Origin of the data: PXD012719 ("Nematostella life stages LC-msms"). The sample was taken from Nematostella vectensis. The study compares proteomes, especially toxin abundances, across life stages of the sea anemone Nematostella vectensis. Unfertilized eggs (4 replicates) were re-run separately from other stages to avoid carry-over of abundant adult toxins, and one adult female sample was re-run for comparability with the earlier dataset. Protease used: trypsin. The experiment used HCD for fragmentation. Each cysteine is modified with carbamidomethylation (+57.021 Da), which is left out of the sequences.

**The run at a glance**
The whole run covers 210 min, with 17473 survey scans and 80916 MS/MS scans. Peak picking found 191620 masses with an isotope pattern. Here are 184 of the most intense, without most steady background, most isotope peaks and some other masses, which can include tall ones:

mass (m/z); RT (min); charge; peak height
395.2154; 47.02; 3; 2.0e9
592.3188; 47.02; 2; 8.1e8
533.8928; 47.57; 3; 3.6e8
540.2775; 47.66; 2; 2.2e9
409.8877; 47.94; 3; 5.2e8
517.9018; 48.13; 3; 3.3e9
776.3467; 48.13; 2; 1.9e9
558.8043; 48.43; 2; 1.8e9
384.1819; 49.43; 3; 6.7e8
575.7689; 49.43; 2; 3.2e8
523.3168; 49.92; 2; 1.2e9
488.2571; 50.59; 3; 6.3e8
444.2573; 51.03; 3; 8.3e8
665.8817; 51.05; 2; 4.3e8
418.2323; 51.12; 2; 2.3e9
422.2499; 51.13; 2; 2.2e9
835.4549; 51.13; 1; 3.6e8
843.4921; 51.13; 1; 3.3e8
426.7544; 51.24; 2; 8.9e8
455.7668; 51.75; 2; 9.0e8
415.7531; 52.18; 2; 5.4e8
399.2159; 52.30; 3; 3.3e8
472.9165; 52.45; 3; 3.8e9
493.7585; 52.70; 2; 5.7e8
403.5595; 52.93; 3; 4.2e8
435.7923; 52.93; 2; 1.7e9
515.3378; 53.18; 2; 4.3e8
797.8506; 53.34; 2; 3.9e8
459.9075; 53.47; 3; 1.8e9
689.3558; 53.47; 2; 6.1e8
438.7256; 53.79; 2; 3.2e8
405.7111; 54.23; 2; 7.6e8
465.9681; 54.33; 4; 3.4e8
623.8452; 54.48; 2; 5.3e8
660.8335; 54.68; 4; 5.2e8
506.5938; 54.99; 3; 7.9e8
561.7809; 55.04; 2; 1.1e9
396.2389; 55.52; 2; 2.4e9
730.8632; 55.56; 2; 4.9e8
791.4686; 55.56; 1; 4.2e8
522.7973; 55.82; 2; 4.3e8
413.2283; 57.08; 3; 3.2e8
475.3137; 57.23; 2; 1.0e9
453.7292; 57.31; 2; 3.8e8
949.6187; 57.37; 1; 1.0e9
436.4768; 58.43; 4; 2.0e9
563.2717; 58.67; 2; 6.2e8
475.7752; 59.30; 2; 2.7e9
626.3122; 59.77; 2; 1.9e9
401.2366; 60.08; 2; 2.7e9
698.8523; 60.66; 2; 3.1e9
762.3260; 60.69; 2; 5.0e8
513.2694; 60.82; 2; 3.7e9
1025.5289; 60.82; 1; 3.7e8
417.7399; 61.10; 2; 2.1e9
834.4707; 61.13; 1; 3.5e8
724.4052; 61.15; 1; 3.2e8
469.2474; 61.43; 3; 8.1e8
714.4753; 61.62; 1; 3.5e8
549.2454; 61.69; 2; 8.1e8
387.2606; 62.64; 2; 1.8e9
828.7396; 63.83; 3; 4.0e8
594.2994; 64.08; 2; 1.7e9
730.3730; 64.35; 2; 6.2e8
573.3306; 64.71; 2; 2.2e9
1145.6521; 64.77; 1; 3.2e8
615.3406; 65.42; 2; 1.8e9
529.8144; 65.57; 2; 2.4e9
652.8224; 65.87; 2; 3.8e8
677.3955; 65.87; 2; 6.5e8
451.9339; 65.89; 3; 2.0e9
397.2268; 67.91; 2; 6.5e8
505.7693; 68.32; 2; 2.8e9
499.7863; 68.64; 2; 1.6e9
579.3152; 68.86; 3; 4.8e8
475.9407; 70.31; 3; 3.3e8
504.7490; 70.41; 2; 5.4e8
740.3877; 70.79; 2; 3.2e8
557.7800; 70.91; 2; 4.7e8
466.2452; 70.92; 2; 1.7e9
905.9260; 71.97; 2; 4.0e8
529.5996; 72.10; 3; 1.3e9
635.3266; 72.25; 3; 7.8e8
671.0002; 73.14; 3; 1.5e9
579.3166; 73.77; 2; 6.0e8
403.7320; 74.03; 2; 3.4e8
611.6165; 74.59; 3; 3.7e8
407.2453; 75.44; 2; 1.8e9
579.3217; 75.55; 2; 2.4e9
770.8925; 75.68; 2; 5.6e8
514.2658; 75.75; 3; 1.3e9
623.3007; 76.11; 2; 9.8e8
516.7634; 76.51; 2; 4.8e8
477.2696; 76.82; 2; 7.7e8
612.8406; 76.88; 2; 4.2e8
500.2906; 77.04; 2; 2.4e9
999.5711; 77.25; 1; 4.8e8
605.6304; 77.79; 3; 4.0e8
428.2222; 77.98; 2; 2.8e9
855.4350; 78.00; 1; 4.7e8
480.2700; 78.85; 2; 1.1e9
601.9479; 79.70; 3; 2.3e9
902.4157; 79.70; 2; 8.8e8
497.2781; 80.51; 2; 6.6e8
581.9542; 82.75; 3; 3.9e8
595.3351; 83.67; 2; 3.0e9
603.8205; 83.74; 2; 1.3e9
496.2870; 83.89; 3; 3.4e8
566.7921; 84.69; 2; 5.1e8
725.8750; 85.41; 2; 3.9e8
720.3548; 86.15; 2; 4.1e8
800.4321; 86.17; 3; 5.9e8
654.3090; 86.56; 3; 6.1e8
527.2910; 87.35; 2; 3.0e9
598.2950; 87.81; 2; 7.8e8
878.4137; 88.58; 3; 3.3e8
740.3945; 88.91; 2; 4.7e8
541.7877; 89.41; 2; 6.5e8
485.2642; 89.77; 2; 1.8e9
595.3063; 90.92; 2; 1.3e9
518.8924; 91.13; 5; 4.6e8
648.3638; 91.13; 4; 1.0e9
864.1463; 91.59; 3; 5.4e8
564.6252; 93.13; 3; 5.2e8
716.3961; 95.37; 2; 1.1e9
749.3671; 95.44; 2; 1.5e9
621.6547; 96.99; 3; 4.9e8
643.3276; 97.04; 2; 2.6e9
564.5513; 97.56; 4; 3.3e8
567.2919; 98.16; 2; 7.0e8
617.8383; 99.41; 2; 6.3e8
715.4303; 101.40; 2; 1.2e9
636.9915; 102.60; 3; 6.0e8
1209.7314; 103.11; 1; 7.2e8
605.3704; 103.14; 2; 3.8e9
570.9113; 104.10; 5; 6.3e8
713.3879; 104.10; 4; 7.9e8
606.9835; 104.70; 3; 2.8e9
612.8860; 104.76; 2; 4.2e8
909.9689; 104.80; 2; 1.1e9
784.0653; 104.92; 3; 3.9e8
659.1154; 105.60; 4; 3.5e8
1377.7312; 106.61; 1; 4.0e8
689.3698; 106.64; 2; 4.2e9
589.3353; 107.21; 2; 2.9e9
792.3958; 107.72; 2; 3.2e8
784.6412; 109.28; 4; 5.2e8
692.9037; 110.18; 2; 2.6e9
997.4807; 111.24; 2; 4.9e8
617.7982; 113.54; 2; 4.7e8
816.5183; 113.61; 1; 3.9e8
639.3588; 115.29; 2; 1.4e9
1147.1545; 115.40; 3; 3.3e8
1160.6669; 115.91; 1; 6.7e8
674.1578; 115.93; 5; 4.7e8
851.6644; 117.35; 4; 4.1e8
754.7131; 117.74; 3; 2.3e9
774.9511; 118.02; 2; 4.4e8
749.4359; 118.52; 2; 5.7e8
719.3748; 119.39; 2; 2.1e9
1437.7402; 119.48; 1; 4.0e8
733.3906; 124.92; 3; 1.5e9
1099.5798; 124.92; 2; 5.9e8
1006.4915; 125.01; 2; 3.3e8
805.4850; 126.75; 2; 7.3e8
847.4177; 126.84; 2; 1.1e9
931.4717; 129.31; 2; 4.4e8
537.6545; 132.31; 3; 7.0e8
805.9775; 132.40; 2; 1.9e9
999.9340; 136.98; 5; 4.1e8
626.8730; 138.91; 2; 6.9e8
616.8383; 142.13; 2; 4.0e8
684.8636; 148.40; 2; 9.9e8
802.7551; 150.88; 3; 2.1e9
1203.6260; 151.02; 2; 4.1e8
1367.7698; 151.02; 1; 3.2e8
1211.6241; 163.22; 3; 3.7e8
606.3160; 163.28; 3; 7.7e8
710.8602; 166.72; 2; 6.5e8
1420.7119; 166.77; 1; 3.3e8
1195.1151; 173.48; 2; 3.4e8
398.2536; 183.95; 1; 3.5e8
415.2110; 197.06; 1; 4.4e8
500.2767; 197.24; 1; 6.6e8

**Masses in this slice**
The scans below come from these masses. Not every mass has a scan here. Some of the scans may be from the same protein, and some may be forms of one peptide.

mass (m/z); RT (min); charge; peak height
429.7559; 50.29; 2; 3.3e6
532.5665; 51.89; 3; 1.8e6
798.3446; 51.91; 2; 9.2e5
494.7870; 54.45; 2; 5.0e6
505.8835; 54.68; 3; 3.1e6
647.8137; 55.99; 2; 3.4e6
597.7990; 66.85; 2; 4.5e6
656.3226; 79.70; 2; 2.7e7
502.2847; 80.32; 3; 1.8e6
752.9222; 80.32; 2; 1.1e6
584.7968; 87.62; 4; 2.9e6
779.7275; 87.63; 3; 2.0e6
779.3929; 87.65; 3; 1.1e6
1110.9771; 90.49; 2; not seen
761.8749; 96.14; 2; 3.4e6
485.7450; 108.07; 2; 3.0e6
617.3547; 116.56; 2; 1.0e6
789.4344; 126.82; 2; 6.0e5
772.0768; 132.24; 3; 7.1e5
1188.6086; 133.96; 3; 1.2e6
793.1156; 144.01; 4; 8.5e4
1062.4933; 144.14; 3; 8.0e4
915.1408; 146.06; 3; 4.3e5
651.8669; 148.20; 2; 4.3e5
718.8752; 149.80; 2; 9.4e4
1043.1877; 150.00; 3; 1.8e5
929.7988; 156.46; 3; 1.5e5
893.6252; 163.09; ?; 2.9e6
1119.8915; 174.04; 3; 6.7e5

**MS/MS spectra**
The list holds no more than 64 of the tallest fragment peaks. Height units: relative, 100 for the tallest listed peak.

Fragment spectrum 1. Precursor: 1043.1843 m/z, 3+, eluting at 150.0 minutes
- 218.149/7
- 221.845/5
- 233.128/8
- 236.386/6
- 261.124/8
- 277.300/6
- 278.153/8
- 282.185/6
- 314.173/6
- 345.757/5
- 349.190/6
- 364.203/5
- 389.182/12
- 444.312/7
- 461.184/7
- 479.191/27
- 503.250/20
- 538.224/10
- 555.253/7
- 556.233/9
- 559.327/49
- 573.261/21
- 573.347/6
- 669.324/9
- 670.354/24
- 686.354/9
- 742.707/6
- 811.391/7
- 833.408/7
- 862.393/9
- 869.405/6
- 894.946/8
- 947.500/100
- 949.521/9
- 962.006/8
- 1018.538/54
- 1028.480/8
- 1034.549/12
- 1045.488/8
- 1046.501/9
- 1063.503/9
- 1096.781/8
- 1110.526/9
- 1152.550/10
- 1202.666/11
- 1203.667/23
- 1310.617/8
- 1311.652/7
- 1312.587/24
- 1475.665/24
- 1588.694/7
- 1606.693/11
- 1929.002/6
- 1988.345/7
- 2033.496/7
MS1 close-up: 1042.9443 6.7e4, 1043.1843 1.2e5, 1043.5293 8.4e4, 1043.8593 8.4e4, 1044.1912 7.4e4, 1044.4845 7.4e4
Matches:
1. SGNNTVIFTEPDFPYLEALAPYQPLAMK selected as M+1 (90%)
Ions assigned:
mz,ion
261.124,y2-NH3
278.153,y2
314.173,int. LEA
349.190,y3
389.182,int. PYQ
503.250,int. PYLE
555.253,b6-H2O
556.233,b6-NH3
559.327,y5
573.261,b6
669.324,b7-NH3
670.354,y6-NH3
833.408,b8
947.500,y8
1018.538,y9
1045.488,b10-H2O
1046.501,b10-H2O 13C
1063.503,b10
1202.666,y11
1203.667,y11 13C

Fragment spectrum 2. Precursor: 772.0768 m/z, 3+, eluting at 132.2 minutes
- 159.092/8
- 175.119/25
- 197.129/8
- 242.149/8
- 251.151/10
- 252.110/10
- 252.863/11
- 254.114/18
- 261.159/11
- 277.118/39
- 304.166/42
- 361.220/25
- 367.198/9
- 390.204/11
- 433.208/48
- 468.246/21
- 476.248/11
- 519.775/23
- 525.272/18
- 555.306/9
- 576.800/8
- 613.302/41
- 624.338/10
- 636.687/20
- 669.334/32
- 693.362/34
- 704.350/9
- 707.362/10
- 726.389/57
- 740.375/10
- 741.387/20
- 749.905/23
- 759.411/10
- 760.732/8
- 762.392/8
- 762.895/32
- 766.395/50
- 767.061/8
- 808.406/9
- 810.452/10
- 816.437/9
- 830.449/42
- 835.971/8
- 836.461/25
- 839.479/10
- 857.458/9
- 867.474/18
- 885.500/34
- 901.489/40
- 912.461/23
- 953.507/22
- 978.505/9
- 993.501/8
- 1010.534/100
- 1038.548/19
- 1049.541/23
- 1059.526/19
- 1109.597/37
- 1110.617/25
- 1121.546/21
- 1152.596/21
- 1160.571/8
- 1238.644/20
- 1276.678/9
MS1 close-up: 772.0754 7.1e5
Matches:
1. DTLNHNIVAAINHAAEVWGIR (99%)
Ions assigned:
mz,ion
159.092,Imm-W
175.119,y1
242.149,int. VAA
519.775,y9 2+
525.272,b10 2+
576.800,y10 2+
624.338,y11-H2O 2+
707.362,b13 2+
759.411,y6
766.395,parent-NH3 3+
808.406,b7
810.452,y15 2+
830.449,y7
867.474,y16 2+
901.489,y8
978.505,b9
1038.548,y9
1049.541,b10
1152.596,y10
1276.678,b12

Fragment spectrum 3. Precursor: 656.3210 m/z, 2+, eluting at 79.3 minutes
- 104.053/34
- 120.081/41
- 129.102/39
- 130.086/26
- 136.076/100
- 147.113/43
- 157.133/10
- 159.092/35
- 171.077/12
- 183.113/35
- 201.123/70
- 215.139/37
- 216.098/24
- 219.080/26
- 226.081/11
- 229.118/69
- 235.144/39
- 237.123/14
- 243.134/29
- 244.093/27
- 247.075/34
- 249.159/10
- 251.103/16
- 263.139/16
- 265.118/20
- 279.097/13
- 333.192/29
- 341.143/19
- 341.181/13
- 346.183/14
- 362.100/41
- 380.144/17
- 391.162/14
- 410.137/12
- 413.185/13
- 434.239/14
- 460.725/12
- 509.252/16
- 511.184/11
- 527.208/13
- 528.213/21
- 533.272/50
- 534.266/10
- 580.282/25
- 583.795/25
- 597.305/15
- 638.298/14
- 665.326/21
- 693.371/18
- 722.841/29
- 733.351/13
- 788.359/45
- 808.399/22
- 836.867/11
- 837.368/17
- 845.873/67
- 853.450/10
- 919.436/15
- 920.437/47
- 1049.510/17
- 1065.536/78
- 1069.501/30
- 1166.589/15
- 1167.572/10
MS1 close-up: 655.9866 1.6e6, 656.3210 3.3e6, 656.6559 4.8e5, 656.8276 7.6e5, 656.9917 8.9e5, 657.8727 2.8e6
Matches:
1. IENFDLAYGNR (99%)
Ions assigned:
mz,ion
120.081,Imm-F
136.076,Imm-Y
215.139,a2
243.134,b2
346.183,y3
509.252,y4
580.282,y5
693.371,y6
808.399,y7
1069.501,y9

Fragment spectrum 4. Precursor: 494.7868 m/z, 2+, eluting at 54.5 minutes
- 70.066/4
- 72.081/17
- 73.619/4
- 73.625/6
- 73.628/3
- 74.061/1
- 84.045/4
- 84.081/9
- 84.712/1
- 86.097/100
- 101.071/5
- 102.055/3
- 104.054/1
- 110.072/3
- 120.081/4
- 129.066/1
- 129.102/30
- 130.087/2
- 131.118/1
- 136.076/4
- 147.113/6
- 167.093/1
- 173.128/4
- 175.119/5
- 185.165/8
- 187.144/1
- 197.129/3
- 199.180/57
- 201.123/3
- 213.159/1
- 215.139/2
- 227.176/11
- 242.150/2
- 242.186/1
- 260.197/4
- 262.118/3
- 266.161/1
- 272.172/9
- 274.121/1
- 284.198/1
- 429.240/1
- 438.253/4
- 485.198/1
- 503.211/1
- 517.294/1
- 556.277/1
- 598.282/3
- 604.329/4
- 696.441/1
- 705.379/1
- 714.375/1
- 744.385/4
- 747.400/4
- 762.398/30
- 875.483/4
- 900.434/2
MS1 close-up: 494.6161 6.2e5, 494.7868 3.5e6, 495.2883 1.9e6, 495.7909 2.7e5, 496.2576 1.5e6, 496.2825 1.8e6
Matches:
1. LIGTSGAELK (99%)
Ions assigned:
mz,ion
74.061,Imm-T
84.045,Imm-E-H2O
84.081,Imm-K-NH3
86.097,Imm-L/I
101.071,int. GA-CO
102.055,Imm-E
129.066,int. GA
129.102,y1-H2O
130.087,y1-NH3
147.113,y1
199.180,a2
227.176,b2
242.186,y2-H2O
260.197,y2
284.198,b3
429.240,y9-H2O 2+
517.294,y5
604.329,y6
705.379,y7
744.385,y8-H2O
762.398,y8
875.483,y9

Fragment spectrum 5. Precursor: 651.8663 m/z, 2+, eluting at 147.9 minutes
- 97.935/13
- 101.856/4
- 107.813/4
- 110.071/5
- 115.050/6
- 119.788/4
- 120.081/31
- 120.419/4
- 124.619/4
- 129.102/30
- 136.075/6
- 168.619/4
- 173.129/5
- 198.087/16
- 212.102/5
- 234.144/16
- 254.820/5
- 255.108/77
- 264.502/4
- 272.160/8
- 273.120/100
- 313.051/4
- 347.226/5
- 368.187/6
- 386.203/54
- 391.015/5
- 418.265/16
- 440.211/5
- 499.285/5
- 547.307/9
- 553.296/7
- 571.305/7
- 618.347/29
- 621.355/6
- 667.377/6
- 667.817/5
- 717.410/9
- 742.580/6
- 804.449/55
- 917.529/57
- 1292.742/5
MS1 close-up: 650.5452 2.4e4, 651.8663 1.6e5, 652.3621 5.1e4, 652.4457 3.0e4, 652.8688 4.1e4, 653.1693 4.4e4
Matches:
1. (+43.01)-ATGILSVAEALSK (90%)
Ions assigned:
mz,ion
115.050,b1
129.102,y1-H2O
198.087,b2-H2O
234.144,y2
255.108,b3-H2O
272.160,int. TGI
273.120,b3
347.226,y3
386.203,b4
418.265,y4
499.285,b5
547.307,y5
618.347,y6
667.377,b7-H2O
717.410,y7
804.449,y8
917.529,y9

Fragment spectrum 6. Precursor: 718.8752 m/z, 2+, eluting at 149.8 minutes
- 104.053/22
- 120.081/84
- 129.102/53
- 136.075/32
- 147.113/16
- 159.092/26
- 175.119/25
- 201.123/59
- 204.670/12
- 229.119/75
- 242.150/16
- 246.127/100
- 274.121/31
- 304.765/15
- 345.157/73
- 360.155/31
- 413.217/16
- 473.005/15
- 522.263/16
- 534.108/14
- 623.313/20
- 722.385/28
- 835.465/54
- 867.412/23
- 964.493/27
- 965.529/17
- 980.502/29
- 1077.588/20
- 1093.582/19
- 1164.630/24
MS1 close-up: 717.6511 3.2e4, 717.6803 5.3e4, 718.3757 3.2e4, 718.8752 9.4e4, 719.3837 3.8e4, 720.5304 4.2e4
Matches:
1. DLMLELVTFAER (99%)
Ions assigned:
mz,ion
104.053,Imm-M
120.081,Imm-F
175.119,y1
201.123,a2
229.119,b2
360.155,b3
522.263,y4
623.313,y5
722.385,y6
835.465,y7
964.493,y8
1077.588,y9
Probable second peptide in the scan: CLALLDYLTNNK [z=2] - y1 147.113, b2 274.121, b3 345.157, y7 867.412, y8 980.502, y9 1093.582, y10 1164.630

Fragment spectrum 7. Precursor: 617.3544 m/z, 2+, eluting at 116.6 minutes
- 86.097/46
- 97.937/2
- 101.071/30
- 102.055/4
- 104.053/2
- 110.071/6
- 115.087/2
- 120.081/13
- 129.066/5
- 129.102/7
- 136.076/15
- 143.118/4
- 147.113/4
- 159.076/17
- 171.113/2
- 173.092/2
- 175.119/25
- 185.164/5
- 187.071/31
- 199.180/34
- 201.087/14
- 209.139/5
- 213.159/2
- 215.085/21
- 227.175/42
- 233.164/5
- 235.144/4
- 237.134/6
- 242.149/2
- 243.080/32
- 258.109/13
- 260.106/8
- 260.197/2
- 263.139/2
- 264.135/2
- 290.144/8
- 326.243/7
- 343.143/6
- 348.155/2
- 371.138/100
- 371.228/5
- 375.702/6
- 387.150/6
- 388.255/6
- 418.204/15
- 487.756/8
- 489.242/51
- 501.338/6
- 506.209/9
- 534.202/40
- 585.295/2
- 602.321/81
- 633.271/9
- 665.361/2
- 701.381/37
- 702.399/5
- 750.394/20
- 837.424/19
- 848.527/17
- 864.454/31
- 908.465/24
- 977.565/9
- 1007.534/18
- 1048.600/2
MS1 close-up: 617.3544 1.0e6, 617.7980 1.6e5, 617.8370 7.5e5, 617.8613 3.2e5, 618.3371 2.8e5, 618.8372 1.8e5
Matches:
1. LLVASPLSMFR (99%)
Ions assigned:
mz,ion
86.097,Imm-L/I
104.053,Imm-M
120.081,Imm-F
175.119,y1
199.180,a2
227.175,b2
326.243,b3
371.228,int. LVAS
375.702,y6 2+
750.394,y6
837.424,y7
908.465,y8
1007.534,y9
Probable second peptide in the scan: DAAEFVTIQLK [z=2] - y1 147.113, b2 187.071, b3 258.109, y2 260.197, b4 387.150, y3 388.255, y4 501.338, y7 848.527, y8 977.565, y9 1048.600

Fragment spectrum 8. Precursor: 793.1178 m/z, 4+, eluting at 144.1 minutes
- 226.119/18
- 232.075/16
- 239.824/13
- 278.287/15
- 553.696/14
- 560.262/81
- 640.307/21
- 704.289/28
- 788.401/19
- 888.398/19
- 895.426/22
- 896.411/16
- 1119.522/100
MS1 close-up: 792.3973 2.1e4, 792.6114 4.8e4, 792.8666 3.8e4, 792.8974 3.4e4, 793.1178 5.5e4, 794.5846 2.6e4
Matches:
1. ACMNQVLAMQTGQELMEIPEEVCLMNK selected as M+2 (60%)
Ions assigned:
mz,ion
232.075,b2
560.262,y9 2+
704.289,b6
888.398,b8
1119.522,y9

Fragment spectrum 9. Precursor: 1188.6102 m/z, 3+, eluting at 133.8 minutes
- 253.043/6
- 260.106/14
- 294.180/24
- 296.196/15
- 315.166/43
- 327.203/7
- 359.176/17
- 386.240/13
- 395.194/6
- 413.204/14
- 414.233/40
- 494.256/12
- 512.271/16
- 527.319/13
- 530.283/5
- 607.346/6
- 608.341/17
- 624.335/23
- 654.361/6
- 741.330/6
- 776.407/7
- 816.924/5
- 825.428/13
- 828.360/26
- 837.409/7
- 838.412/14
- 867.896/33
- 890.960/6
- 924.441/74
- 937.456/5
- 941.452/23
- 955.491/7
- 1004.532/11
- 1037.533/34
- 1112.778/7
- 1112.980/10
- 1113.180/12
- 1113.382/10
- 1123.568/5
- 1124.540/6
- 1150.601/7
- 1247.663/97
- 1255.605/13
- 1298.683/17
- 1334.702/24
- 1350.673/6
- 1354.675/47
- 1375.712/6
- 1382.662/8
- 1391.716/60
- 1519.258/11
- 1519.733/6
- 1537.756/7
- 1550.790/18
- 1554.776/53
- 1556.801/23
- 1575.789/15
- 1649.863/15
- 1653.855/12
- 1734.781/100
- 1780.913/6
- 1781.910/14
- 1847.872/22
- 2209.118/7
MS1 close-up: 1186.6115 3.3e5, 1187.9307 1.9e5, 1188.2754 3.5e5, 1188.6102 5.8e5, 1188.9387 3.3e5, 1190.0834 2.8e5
Matches:
1. SLNVLSNNEFHVPVVMQVYGSPLISNDNTVFK selected as M+2 (99%)
Ions assigned:
mz,ion
260.106,int. MQ
294.180,y2
296.196,int. VPV
315.166,b3
327.203,int. LNV
359.176,int. VMQ
386.240,a4
414.233,b4
527.319,b5
608.341,y5
624.335,y11 2+
654.361,int. PVVMQV
816.924,b15-NH3 2+
825.428,b15 2+
837.409,y7
838.412,y7 13C
890.960,b16 2+
924.441,y8
1004.532,b18 2+
1037.533,y9
1150.601,y10
1247.663,y11
1255.605,b11
1334.702,y12
1354.675,b12
1391.716,y13
1537.756,y14-NH3
1550.790,b14
1554.776,y14
1649.863,b15
1653.855,y15
1780.913,b16
1781.910,y16

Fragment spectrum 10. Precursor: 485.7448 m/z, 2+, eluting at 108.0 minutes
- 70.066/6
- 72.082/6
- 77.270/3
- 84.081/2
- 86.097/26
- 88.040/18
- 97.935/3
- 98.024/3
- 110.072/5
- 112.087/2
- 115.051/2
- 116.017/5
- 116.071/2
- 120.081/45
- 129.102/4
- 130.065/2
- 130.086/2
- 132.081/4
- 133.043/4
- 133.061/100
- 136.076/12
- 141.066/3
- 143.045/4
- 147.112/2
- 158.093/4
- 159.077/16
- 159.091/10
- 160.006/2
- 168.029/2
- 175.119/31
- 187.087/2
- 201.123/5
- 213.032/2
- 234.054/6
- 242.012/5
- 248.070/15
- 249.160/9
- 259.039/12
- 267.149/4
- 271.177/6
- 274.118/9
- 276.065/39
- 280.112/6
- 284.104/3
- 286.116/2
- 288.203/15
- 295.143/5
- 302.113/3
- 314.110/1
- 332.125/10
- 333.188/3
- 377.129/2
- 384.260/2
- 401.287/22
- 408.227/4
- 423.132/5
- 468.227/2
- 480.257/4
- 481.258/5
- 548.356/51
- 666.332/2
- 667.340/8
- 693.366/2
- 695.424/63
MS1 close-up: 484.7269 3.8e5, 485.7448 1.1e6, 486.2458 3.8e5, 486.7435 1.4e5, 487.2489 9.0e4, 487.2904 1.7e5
Matches:
1. DCFFLLR (99%)
Ions assigned:
mz,ion
86.097,Imm-L/I
88.040,a1
112.087,Imm-R-NH3
120.081,Imm-F
133.043,Imm-C(cam)
158.093,y1-NH3
175.119,y1
248.070,a2
267.149,int. FF-CO
271.177,y2-NH3
276.065,b2
288.203,y2
295.143,int. FF
384.260,y3-NH3
401.287,y3
408.227,int. FFL
423.132,b3
548.356,y4
695.424,y5

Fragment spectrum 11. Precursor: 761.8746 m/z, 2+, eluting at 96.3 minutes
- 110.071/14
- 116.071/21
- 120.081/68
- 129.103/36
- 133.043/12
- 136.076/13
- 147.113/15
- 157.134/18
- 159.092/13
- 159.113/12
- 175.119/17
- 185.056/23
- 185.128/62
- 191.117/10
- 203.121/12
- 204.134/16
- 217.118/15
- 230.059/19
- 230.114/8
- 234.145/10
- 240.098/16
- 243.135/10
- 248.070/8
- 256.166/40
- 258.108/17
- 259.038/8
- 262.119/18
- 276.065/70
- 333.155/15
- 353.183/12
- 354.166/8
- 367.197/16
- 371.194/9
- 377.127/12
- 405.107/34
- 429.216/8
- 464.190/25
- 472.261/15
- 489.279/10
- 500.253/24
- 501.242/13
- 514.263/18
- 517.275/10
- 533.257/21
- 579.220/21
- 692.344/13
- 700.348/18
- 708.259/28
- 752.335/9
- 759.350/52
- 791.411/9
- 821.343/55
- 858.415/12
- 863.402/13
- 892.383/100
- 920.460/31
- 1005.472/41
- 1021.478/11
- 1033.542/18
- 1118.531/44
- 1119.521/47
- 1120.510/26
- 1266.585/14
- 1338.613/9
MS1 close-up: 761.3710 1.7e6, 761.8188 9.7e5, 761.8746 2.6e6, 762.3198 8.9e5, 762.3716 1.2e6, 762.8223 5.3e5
Matches:
1. QEIFFVPEPDSSK (99%)
Ions assigned:
mz,ion
120.081,Imm-F
129.103,y1-H2O
147.113,y1
217.118,y2-NH3
230.114,a2
234.145,y2
240.098,b2-H2O
258.108,b2
353.183,b3-H2O
354.166,b3-NH3
371.194,b3
500.253,b4-H2O
533.257,y5
759.350,y7
858.415,y8

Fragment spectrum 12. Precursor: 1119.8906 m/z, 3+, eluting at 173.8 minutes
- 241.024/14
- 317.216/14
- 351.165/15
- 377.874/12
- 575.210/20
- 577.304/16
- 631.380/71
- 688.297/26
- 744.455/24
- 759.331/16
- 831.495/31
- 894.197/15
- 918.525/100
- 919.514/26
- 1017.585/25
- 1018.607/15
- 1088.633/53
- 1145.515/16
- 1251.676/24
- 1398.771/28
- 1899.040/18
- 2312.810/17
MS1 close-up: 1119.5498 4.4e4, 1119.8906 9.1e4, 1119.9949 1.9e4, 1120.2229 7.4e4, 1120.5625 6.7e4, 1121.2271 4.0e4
Matches:
1. DAEQMLADSIQEGAPTSTIFYAVSSLSNLGLK selected as M+1 (90%)
Ions assigned:
mz,ion
317.216,y3
575.210,b5
631.380,y6
688.297,b6
744.455,y7
759.331,b7
831.495,y8
918.525,y9
1017.585,y10
1088.633,y11
1251.676,y12
1398.771,y13

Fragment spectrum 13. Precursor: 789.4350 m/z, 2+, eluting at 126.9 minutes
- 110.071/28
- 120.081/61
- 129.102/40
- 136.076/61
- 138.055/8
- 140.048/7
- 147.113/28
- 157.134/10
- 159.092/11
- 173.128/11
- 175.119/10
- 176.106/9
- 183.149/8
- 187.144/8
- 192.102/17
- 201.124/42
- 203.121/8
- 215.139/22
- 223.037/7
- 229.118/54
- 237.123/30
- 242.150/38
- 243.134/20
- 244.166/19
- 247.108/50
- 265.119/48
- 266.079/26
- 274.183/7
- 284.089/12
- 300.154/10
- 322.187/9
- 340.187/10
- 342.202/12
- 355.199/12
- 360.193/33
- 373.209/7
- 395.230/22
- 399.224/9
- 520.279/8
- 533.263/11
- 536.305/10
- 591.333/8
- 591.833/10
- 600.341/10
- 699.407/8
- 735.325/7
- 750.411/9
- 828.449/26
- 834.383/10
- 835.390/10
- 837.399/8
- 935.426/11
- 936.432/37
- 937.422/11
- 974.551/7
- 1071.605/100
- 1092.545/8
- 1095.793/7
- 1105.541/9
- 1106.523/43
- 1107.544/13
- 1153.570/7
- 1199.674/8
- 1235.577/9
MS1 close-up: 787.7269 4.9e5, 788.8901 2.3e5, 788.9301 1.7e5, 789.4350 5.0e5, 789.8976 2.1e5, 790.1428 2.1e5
Matches:
1. YTLQPLEFLVEPK selected as M+1 (99%)
Ions assigned:
mz,ion
120.081,Imm-F
129.102,y1-H2O
136.076,Imm-Y
147.113,y1
187.144,int. TL-CO
201.124,int. VE-CO
215.139,int. TL
229.118,int. VE
237.123,a2
242.150,int. LQ
243.134,int. LE
244.166,y2
247.108,b2-H2O
265.119,b2
340.187,int. PLE
342.202,int. LVE
355.199,y3-H2O
360.193,b3-H2O
373.209,y3
536.305,y9 2+
591.333,y10-H2O 2+
591.833,y10-NH3 2+
600.341,y10 2+
699.407,int. PLEFLV
974.551,y8
1071.605,y9
1199.674,y10

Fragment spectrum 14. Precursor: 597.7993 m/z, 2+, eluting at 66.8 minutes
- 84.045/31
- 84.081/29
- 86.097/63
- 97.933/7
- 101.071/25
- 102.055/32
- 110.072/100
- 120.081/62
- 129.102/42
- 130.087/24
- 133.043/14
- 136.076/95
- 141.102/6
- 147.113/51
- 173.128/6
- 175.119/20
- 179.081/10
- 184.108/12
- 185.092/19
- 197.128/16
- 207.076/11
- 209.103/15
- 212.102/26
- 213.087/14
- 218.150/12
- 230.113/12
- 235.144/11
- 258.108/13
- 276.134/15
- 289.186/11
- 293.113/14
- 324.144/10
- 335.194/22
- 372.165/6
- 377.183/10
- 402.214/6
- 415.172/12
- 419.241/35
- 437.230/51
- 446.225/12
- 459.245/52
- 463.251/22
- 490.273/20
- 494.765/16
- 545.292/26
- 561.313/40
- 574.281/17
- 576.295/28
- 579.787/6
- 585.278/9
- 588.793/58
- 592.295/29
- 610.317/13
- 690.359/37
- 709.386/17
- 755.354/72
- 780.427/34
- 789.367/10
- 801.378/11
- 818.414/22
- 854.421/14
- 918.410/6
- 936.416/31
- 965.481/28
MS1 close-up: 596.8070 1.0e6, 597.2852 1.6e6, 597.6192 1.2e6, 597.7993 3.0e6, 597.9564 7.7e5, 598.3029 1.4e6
Matches:
1. QTFQEAAPFR (99%)
Ions assigned:
mz,ion
84.045,Imm-E-H2O
101.071,a1
102.055,Imm-E
120.081,Imm-F
175.119,y1
212.102,b2-H2O
213.087,b2-NH3
230.113,b2
377.183,b3
402.214,y3-NH3
419.241,y3
490.273,y4
561.313,y5
588.793,parent-H2O 2+
690.359,y6
801.378,y7-NH3
818.414,y7
965.481,y8

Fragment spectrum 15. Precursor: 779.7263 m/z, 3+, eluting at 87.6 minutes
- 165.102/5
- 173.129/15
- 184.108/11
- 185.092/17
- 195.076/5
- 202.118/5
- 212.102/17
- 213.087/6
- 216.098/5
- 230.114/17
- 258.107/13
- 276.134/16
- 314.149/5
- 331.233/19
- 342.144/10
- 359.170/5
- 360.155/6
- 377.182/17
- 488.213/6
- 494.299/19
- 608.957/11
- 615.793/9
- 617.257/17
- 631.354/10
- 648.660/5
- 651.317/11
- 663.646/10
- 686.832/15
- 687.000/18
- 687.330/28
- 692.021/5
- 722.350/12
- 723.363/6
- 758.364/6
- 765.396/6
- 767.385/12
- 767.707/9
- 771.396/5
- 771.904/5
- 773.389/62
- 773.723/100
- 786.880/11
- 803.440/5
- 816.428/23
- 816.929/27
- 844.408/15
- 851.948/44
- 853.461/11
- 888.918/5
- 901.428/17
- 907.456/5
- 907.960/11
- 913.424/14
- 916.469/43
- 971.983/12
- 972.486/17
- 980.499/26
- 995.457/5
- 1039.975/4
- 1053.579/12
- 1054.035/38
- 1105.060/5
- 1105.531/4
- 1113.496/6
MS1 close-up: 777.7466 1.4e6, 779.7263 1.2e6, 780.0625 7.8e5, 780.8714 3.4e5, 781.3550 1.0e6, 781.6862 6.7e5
Matches:
1. QTFQEAAPFRDLETAHYALK selected as M+1 (90%)
Ions assigned:
mz,ion
202.118,a2
212.102,b2-H2O
213.087,b2-NH3
230.114,b2
258.107,int. QE
276.134,int. FQ
331.233,y3
359.170,b3-H2O
360.155,b3-NH3
377.182,b3
488.213,b4-NH3
494.299,y4
617.257,b5-NH3
631.354,y5
758.364,b13-H2O 2+
771.904,y13-H2O 2+
773.389,parent-H2O 3+
773.723,parent-NH3 3+
803.440,y7
816.428,y14 2+
816.929,y14 2+ 13C
844.408,b15-H2O 2+
851.948,y15 2+
907.456,y16-H2O 2+
907.960,y16-NH3 2+
913.424,b16-NH3 2+
916.469,y16 2+
971.983,y17-NH3 2+
972.486,y17-NH3 2+ 13C
980.499,y17 2+
1054.035,y18 2+

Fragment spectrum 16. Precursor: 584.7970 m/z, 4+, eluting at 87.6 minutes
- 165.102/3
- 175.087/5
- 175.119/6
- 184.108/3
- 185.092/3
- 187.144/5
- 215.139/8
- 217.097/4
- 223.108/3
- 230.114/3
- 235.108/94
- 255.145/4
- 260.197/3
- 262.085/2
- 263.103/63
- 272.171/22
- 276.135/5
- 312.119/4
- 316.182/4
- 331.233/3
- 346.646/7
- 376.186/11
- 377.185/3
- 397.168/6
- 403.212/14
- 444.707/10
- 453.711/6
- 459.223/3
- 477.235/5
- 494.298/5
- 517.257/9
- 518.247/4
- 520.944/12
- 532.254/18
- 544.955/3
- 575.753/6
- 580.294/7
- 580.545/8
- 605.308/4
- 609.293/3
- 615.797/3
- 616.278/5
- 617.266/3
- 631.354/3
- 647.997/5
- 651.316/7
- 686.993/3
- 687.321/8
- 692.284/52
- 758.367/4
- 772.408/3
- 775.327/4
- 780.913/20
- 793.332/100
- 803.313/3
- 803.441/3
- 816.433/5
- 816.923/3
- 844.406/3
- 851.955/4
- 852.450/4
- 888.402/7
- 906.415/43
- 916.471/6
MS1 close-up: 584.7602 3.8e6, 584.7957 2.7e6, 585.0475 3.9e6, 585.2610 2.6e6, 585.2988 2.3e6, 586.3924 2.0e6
Matches:
1. QTFQEAAPFRDLETAHYALK (99%)
Ions assigned:
mz,ion
230.114,b2
260.197,y2
316.182,y5 2+
331.233,y3
377.185,b3
494.298,y4
520.944,y13 3+
580.294,parent-H2O 4+
580.545,parent-NH3 4+
616.278,b5-H2O
631.354,y5
758.367,b13-H2O 2+
780.913,y13 2+
803.441,y7
816.433,y14 2+
844.406,b15-H2O 2+
851.955,y15 2+
852.450,y15 2+ 13C
916.471,y16 2+
Probable second peptide in the scan: DFLTCEMPR [z=2] - y1 175.119, b2 263.103, y2 272.171, b3 376.186, y3 403.212, b4 477.235, y4 532.254, y5 692.284, y6 793.332, y7 906.415

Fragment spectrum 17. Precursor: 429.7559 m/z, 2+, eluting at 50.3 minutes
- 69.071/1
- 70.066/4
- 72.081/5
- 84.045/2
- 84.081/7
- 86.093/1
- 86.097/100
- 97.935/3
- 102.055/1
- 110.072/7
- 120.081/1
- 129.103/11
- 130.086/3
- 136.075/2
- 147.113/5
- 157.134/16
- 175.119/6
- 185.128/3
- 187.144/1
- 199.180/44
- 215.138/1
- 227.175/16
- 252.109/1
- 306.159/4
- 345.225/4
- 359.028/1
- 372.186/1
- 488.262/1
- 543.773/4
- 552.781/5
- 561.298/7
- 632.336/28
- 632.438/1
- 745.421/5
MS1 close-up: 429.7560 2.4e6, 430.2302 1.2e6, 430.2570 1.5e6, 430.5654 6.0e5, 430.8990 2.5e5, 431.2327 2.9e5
Matches:
1. ILASEAVR (98%)
Ions assigned:
mz,ion
72.081,Imm-V
84.045,Imm-E-H2O
86.097,Imm-L/I
102.055,Imm-E
157.134,int. LA-CO
175.119,y1
185.128,int. LA
199.180,a2
227.175,b2
345.225,y3
561.298,y5
632.336,y6
745.421,y7

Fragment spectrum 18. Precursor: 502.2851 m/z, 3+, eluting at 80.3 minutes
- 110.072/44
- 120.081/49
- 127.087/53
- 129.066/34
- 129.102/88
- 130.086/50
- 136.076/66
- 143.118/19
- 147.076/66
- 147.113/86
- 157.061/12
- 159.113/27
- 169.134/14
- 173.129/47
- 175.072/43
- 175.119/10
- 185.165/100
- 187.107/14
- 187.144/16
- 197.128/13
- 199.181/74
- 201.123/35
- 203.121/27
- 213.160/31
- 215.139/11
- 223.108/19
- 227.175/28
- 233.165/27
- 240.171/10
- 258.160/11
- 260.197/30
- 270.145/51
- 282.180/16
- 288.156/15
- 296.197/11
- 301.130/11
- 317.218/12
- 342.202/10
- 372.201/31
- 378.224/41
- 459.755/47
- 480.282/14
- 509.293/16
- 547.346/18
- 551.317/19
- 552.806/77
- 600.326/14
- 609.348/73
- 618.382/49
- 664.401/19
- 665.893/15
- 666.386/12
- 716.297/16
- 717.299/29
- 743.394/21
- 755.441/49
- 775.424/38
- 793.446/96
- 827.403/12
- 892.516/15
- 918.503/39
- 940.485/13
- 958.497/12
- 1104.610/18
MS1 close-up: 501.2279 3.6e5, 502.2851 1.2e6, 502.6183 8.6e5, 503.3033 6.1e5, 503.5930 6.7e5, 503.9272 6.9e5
Matches:
1. SSILSVYHASSIIK (99%)
Ions assigned:
mz,ion
110.072,Imm-H
129.102,y1-H2O
130.086,y1-NH3
136.076,Imm-Y
147.076,a2
147.113,y1
157.061,b2-H2O
159.113,int. SV-CO
173.129,int. SI-CO
175.072,b2
187.107,int. SV
187.144,y3 2+
199.181,int. IL-CO
201.123,int. SI
227.175,int. IL
260.197,y2
270.145,b3-H2O
288.156,b3
301.130,int. YH
378.224,y7 2+
459.755,y8 2+
509.293,y9 2+
547.346,y5
552.806,y10 2+
609.348,y11 2+
618.382,y6
665.893,y12 2+
755.441,y7
918.503,y8
940.485,b9-H2O
958.497,b9
1104.610,y10

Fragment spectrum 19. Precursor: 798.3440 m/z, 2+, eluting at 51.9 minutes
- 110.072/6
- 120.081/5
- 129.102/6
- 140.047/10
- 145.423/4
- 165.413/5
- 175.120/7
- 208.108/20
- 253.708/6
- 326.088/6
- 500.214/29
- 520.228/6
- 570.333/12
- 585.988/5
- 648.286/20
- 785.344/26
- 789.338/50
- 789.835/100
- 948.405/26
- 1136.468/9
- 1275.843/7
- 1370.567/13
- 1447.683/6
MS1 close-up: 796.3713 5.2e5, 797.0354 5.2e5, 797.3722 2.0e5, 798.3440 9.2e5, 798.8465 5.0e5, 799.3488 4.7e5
Matches:
1. QPSFGMYHQNACR (99%)
Ions assigned:
mz,ion
110.072,Imm-H
120.081,Imm-F
175.120,y1
208.108,b2-H2O
500.214,b5-NH3
520.228,y4
648.286,b6
785.344,y6
789.338,parent-H2O 2+
789.835,parent-NH3 2+
948.405,b8
1136.468,y9
1370.567,y11

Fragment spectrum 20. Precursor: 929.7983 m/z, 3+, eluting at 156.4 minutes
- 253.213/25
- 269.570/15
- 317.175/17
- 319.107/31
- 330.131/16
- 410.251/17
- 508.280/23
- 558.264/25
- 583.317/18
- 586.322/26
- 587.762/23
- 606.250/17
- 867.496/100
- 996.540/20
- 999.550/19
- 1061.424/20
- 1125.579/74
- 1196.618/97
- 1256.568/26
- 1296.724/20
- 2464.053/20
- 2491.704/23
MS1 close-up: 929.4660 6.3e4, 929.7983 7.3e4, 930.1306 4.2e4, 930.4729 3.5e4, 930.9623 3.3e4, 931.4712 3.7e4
Matches:
1. SACWSPDGSILVFAVAEEPALYYLK selected as M+1 (90%)
Ions assigned:
mz,ion
319.107,b3
330.131,int. AEE
586.322,y4
867.496,y7
996.540,y8
1061.424,b10
1125.579,y9
1196.618,y10

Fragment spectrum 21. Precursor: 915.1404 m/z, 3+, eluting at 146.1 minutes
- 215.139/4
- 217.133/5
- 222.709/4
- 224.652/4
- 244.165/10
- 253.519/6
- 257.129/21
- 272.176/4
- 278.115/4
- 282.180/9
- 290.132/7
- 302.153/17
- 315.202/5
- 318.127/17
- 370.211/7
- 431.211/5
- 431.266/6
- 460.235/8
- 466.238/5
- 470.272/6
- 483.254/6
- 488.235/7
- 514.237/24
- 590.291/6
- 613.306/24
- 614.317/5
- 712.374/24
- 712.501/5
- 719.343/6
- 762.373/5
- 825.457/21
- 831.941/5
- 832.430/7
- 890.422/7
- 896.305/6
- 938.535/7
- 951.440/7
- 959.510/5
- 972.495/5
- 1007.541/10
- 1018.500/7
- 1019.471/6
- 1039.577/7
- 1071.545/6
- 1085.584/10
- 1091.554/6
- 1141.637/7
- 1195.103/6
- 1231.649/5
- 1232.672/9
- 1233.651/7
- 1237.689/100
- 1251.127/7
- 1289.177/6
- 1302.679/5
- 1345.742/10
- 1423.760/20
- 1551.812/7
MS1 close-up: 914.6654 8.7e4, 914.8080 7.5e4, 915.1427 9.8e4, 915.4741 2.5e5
Matches:
1. AVMWLEGYLQQWPTTILVVSHDR selected as M+1 (99%)
Ions assigned:
mz,ion
215.139,int. TI
290.132,int. MW-CO
302.153,b3
318.127,int. MW
370.211,int. LQQ
431.211,int. MWL
460.235,a4
488.235,b4
514.237,y4
613.306,y5
712.374,y6
825.457,y7
831.941,y14-NH3 2+
938.535,y8
1039.577,y9
1071.545,y18 2+
1237.689,y11
1423.760,y12
1551.812,y13

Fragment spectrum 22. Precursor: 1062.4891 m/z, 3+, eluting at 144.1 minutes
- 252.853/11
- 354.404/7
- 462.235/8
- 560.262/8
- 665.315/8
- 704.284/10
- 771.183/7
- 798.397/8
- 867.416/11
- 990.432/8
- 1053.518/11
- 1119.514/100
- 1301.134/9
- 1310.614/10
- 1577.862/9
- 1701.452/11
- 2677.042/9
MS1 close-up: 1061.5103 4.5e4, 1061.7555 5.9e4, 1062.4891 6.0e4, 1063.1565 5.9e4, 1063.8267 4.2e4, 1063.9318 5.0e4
Matches:
1. ACMNQVLAMQTGQELM(+15.99)EIPEEVCLMNK selected as M+2 (30%)
2. ACMNQVLAM(+15.99)QTGQELMEIPEEVCLMNK selected as M+2 (25%)
Ions assigned for the leading candidate:
mz,ion
560.262,y9 2+
665.315,y5
704.284,b6
1119.514,y9

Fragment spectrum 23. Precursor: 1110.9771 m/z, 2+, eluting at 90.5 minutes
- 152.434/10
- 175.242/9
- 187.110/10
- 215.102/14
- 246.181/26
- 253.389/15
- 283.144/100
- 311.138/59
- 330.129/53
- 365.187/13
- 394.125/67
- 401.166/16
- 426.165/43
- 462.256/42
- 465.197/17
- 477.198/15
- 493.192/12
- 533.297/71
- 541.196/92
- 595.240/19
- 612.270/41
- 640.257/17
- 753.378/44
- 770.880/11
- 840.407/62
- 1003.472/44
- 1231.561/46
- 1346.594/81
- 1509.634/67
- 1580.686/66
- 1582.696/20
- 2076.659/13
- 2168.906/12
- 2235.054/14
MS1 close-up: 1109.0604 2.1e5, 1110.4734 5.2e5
Matches:
1. FYDDVAYDNNYSGYATDVK selected as M+1 (99%)
Ions assigned:
mz,ion
187.110,int. DV-CO
215.102,int. DV
246.181,y2
283.144,a2
311.138,b2
330.129,int. DDV
394.125,int. YDD
401.166,int. DDVA
426.165,b3
462.256,y4
493.192,int. YDDV
533.297,y5
541.196,b4
612.270,a5
640.257,b5
753.378,y7
840.407,y8
1003.472,y9
1231.561,y11
1346.594,y12
1509.634,y13
1580.686,y14

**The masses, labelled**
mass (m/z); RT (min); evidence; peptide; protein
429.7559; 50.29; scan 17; ILASEAVR; Band 7 domain-containing protein (A7RSJ6)
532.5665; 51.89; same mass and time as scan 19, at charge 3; QPSFGMYHQNACR; Class II aldolase/adducin N-terminal domain-containing protein (A7RYC2)
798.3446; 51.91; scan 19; QPSFGMYHQNACR; Class II aldolase/adducin N-terminal domain-containing protein (A7RYC2)
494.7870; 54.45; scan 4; LIGTSGAELK; Dolichyl-diphosphooligosaccharide--protein glycosyltransferase subunit 2 (A7SI16)
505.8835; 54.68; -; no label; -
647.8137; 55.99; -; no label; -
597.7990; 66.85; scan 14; QTFQEAAPFR; Dolichyl-diphosphooligosaccharide--protein glycosyltransferase subunit 2 (A7SI16)
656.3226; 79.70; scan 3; IENFDLAYGNR; ATP-binding cassette sub-family F member 3 (A7SJ11)
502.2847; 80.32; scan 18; SSILSVYHASSIIK; Dolichyl-diphosphooligosaccharide--protein glycosyltransferase subunit 2 (A7SI16)
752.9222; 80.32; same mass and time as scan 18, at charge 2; SSILSVYHASSIIK; Dolichyl-diphosphooligosaccharide--protein glycosyltransferase subunit 2 (A7SI16)
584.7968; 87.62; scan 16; QTFQEAAPFRDLETAHYALK; Dolichyl-diphosphooligosaccharide--protein glycosyltransferase subunit 2 (A7SI16)
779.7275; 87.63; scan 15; QTFQEAAPFRDLETAHYALK selected as M+1; Dolichyl-diphosphooligosaccharide--protein glycosyltransferase subunit 2 (A7SI16)
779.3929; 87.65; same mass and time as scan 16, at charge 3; QTFQEAAPFRDLETAHYALK; Dolichyl-diphosphooligosaccharide--protein glycosyltransferase subunit 2 (A7SI16)
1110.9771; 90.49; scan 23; FYDDVAYDNNYSGYATDVK selected as M+1; Class II aldolase/adducin N-terminal domain-containing protein (A7RYC2)
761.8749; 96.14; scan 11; QEIFFVPEPDSSK; Dolichyl-diphosphooligosaccharide--protein glycosyltransferase subunit 2 (A7SI16)
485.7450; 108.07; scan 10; DCFFLLR; Dolichyl-diphosphooligosaccharide--protein glycosyltransferase subunit 2 (A7SI16)
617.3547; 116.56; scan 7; LLVASPLSMFR; Aladin seven-bladed propeller domain-containing protein (A7RYA9)
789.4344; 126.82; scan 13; YTLQPLEFLVEPK selected as M+1; ints9
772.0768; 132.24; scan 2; DTLNHNIVAAINHAAEVWGIR; Band 7 domain-containing protein (A7RSJ6)
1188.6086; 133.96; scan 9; SLNVLSNNEFHVPVVMQVYGSPLISNDNTVFK selected as M+2; Dolichyl-diphosphooligosaccharide--protein glycosyltransferase subunit 2 (A7SI16)
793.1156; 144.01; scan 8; ACMNQVLAMQTGQELMEIPEEVCLMNK selected as M+2 (uncertain); Class II aldolase/adducin N-terminal domain-containing protein (A7RYC2), if the peptide is right
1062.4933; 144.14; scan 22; ACMNQVLAMQTGQELM(+15.99)EIPEEVCLMNK selected as M+2 (only a guess); Class II aldolase/adducin N-terminal domain-containing protein (A7RYC2), if the peptide is right
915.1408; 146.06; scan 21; AVMWLEGYLQQWPTTILVVSHDR selected as M+1; ATP-binding cassette sub-family F member 3 (A7SJ11)
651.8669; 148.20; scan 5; (+43.01)-ATGILSVAEALSK; Band 7 domain-containing protein (A7RSJ6)
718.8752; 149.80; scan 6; DLMLELVTFAER; ints9
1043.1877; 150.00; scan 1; SGNNTVIFTEPDFPYLEALAPYQPLAMK selected as M+1; ints9
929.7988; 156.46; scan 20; SACWSPDGSILVFAVAEEPALYYLK selected as M+1; Aladin seven-bladed propeller domain-containing protein (A7RYA9)
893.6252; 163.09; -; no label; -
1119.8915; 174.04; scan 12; DAEQMLADSIQEGAPTSTIFYAVSSLSNLGLK selected as M+1; Dolichyl-diphosphooligosaccharide--protein glycosyltransferase subunit 2 (A7SI16)

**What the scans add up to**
- Scans 1, 6 and 13: 3 peptides of Integrator complex subunit 9 homolog (ints9, A7SBF0). These scans cover residues 139-150, 419-446 and 556-568 of its 660 residues.
- Scans 2, 5 and 17: 3 peptides of Band 7 domain-containing protein (NEMVEDRAFT_v1g91851, A7RSJ6). These scans cover residues 54-74, 129-136 and 158-170 of its 223 residues.
- Scans 3 and 21: 2 peptides of ATP-binding cassette sub-family F member 3 (NEMVEDRAFT_v1g190285, A7SJ11). These scans cover residues 113-123 and 298-320 of its 641 residues.
- Scans 4, 9, 10, 11, 12, 14, 15, 16 and 18: 8 peptides of Dolichyl-diphosphooligosaccharide--protein glycosyltransferase subunit 2 (NEMVEDRAFT_v1g245416, A7SI16). These scans cover residues 36-55, 81-94, 105-136, 250-288, 377-386 and 465-477 of its 652 residues.
- Scans 7 and 20: 2 peptides of Aladin seven-bladed propeller domain-containing protein (NEMVEDRAFT_v1g183365, A7RYA9). These scans cover residues 306-316 and 337-361 of its 447 residues.
- Scans 19 and 23: 2 peptides of Class II aldolase/adducin N-terminal domain-containing protein (NEMVEDRAFT_v1g97774, A7RYC2). These scans cover residues 116-147 of its 244 residues. Scans 8 and 22 may belong here too.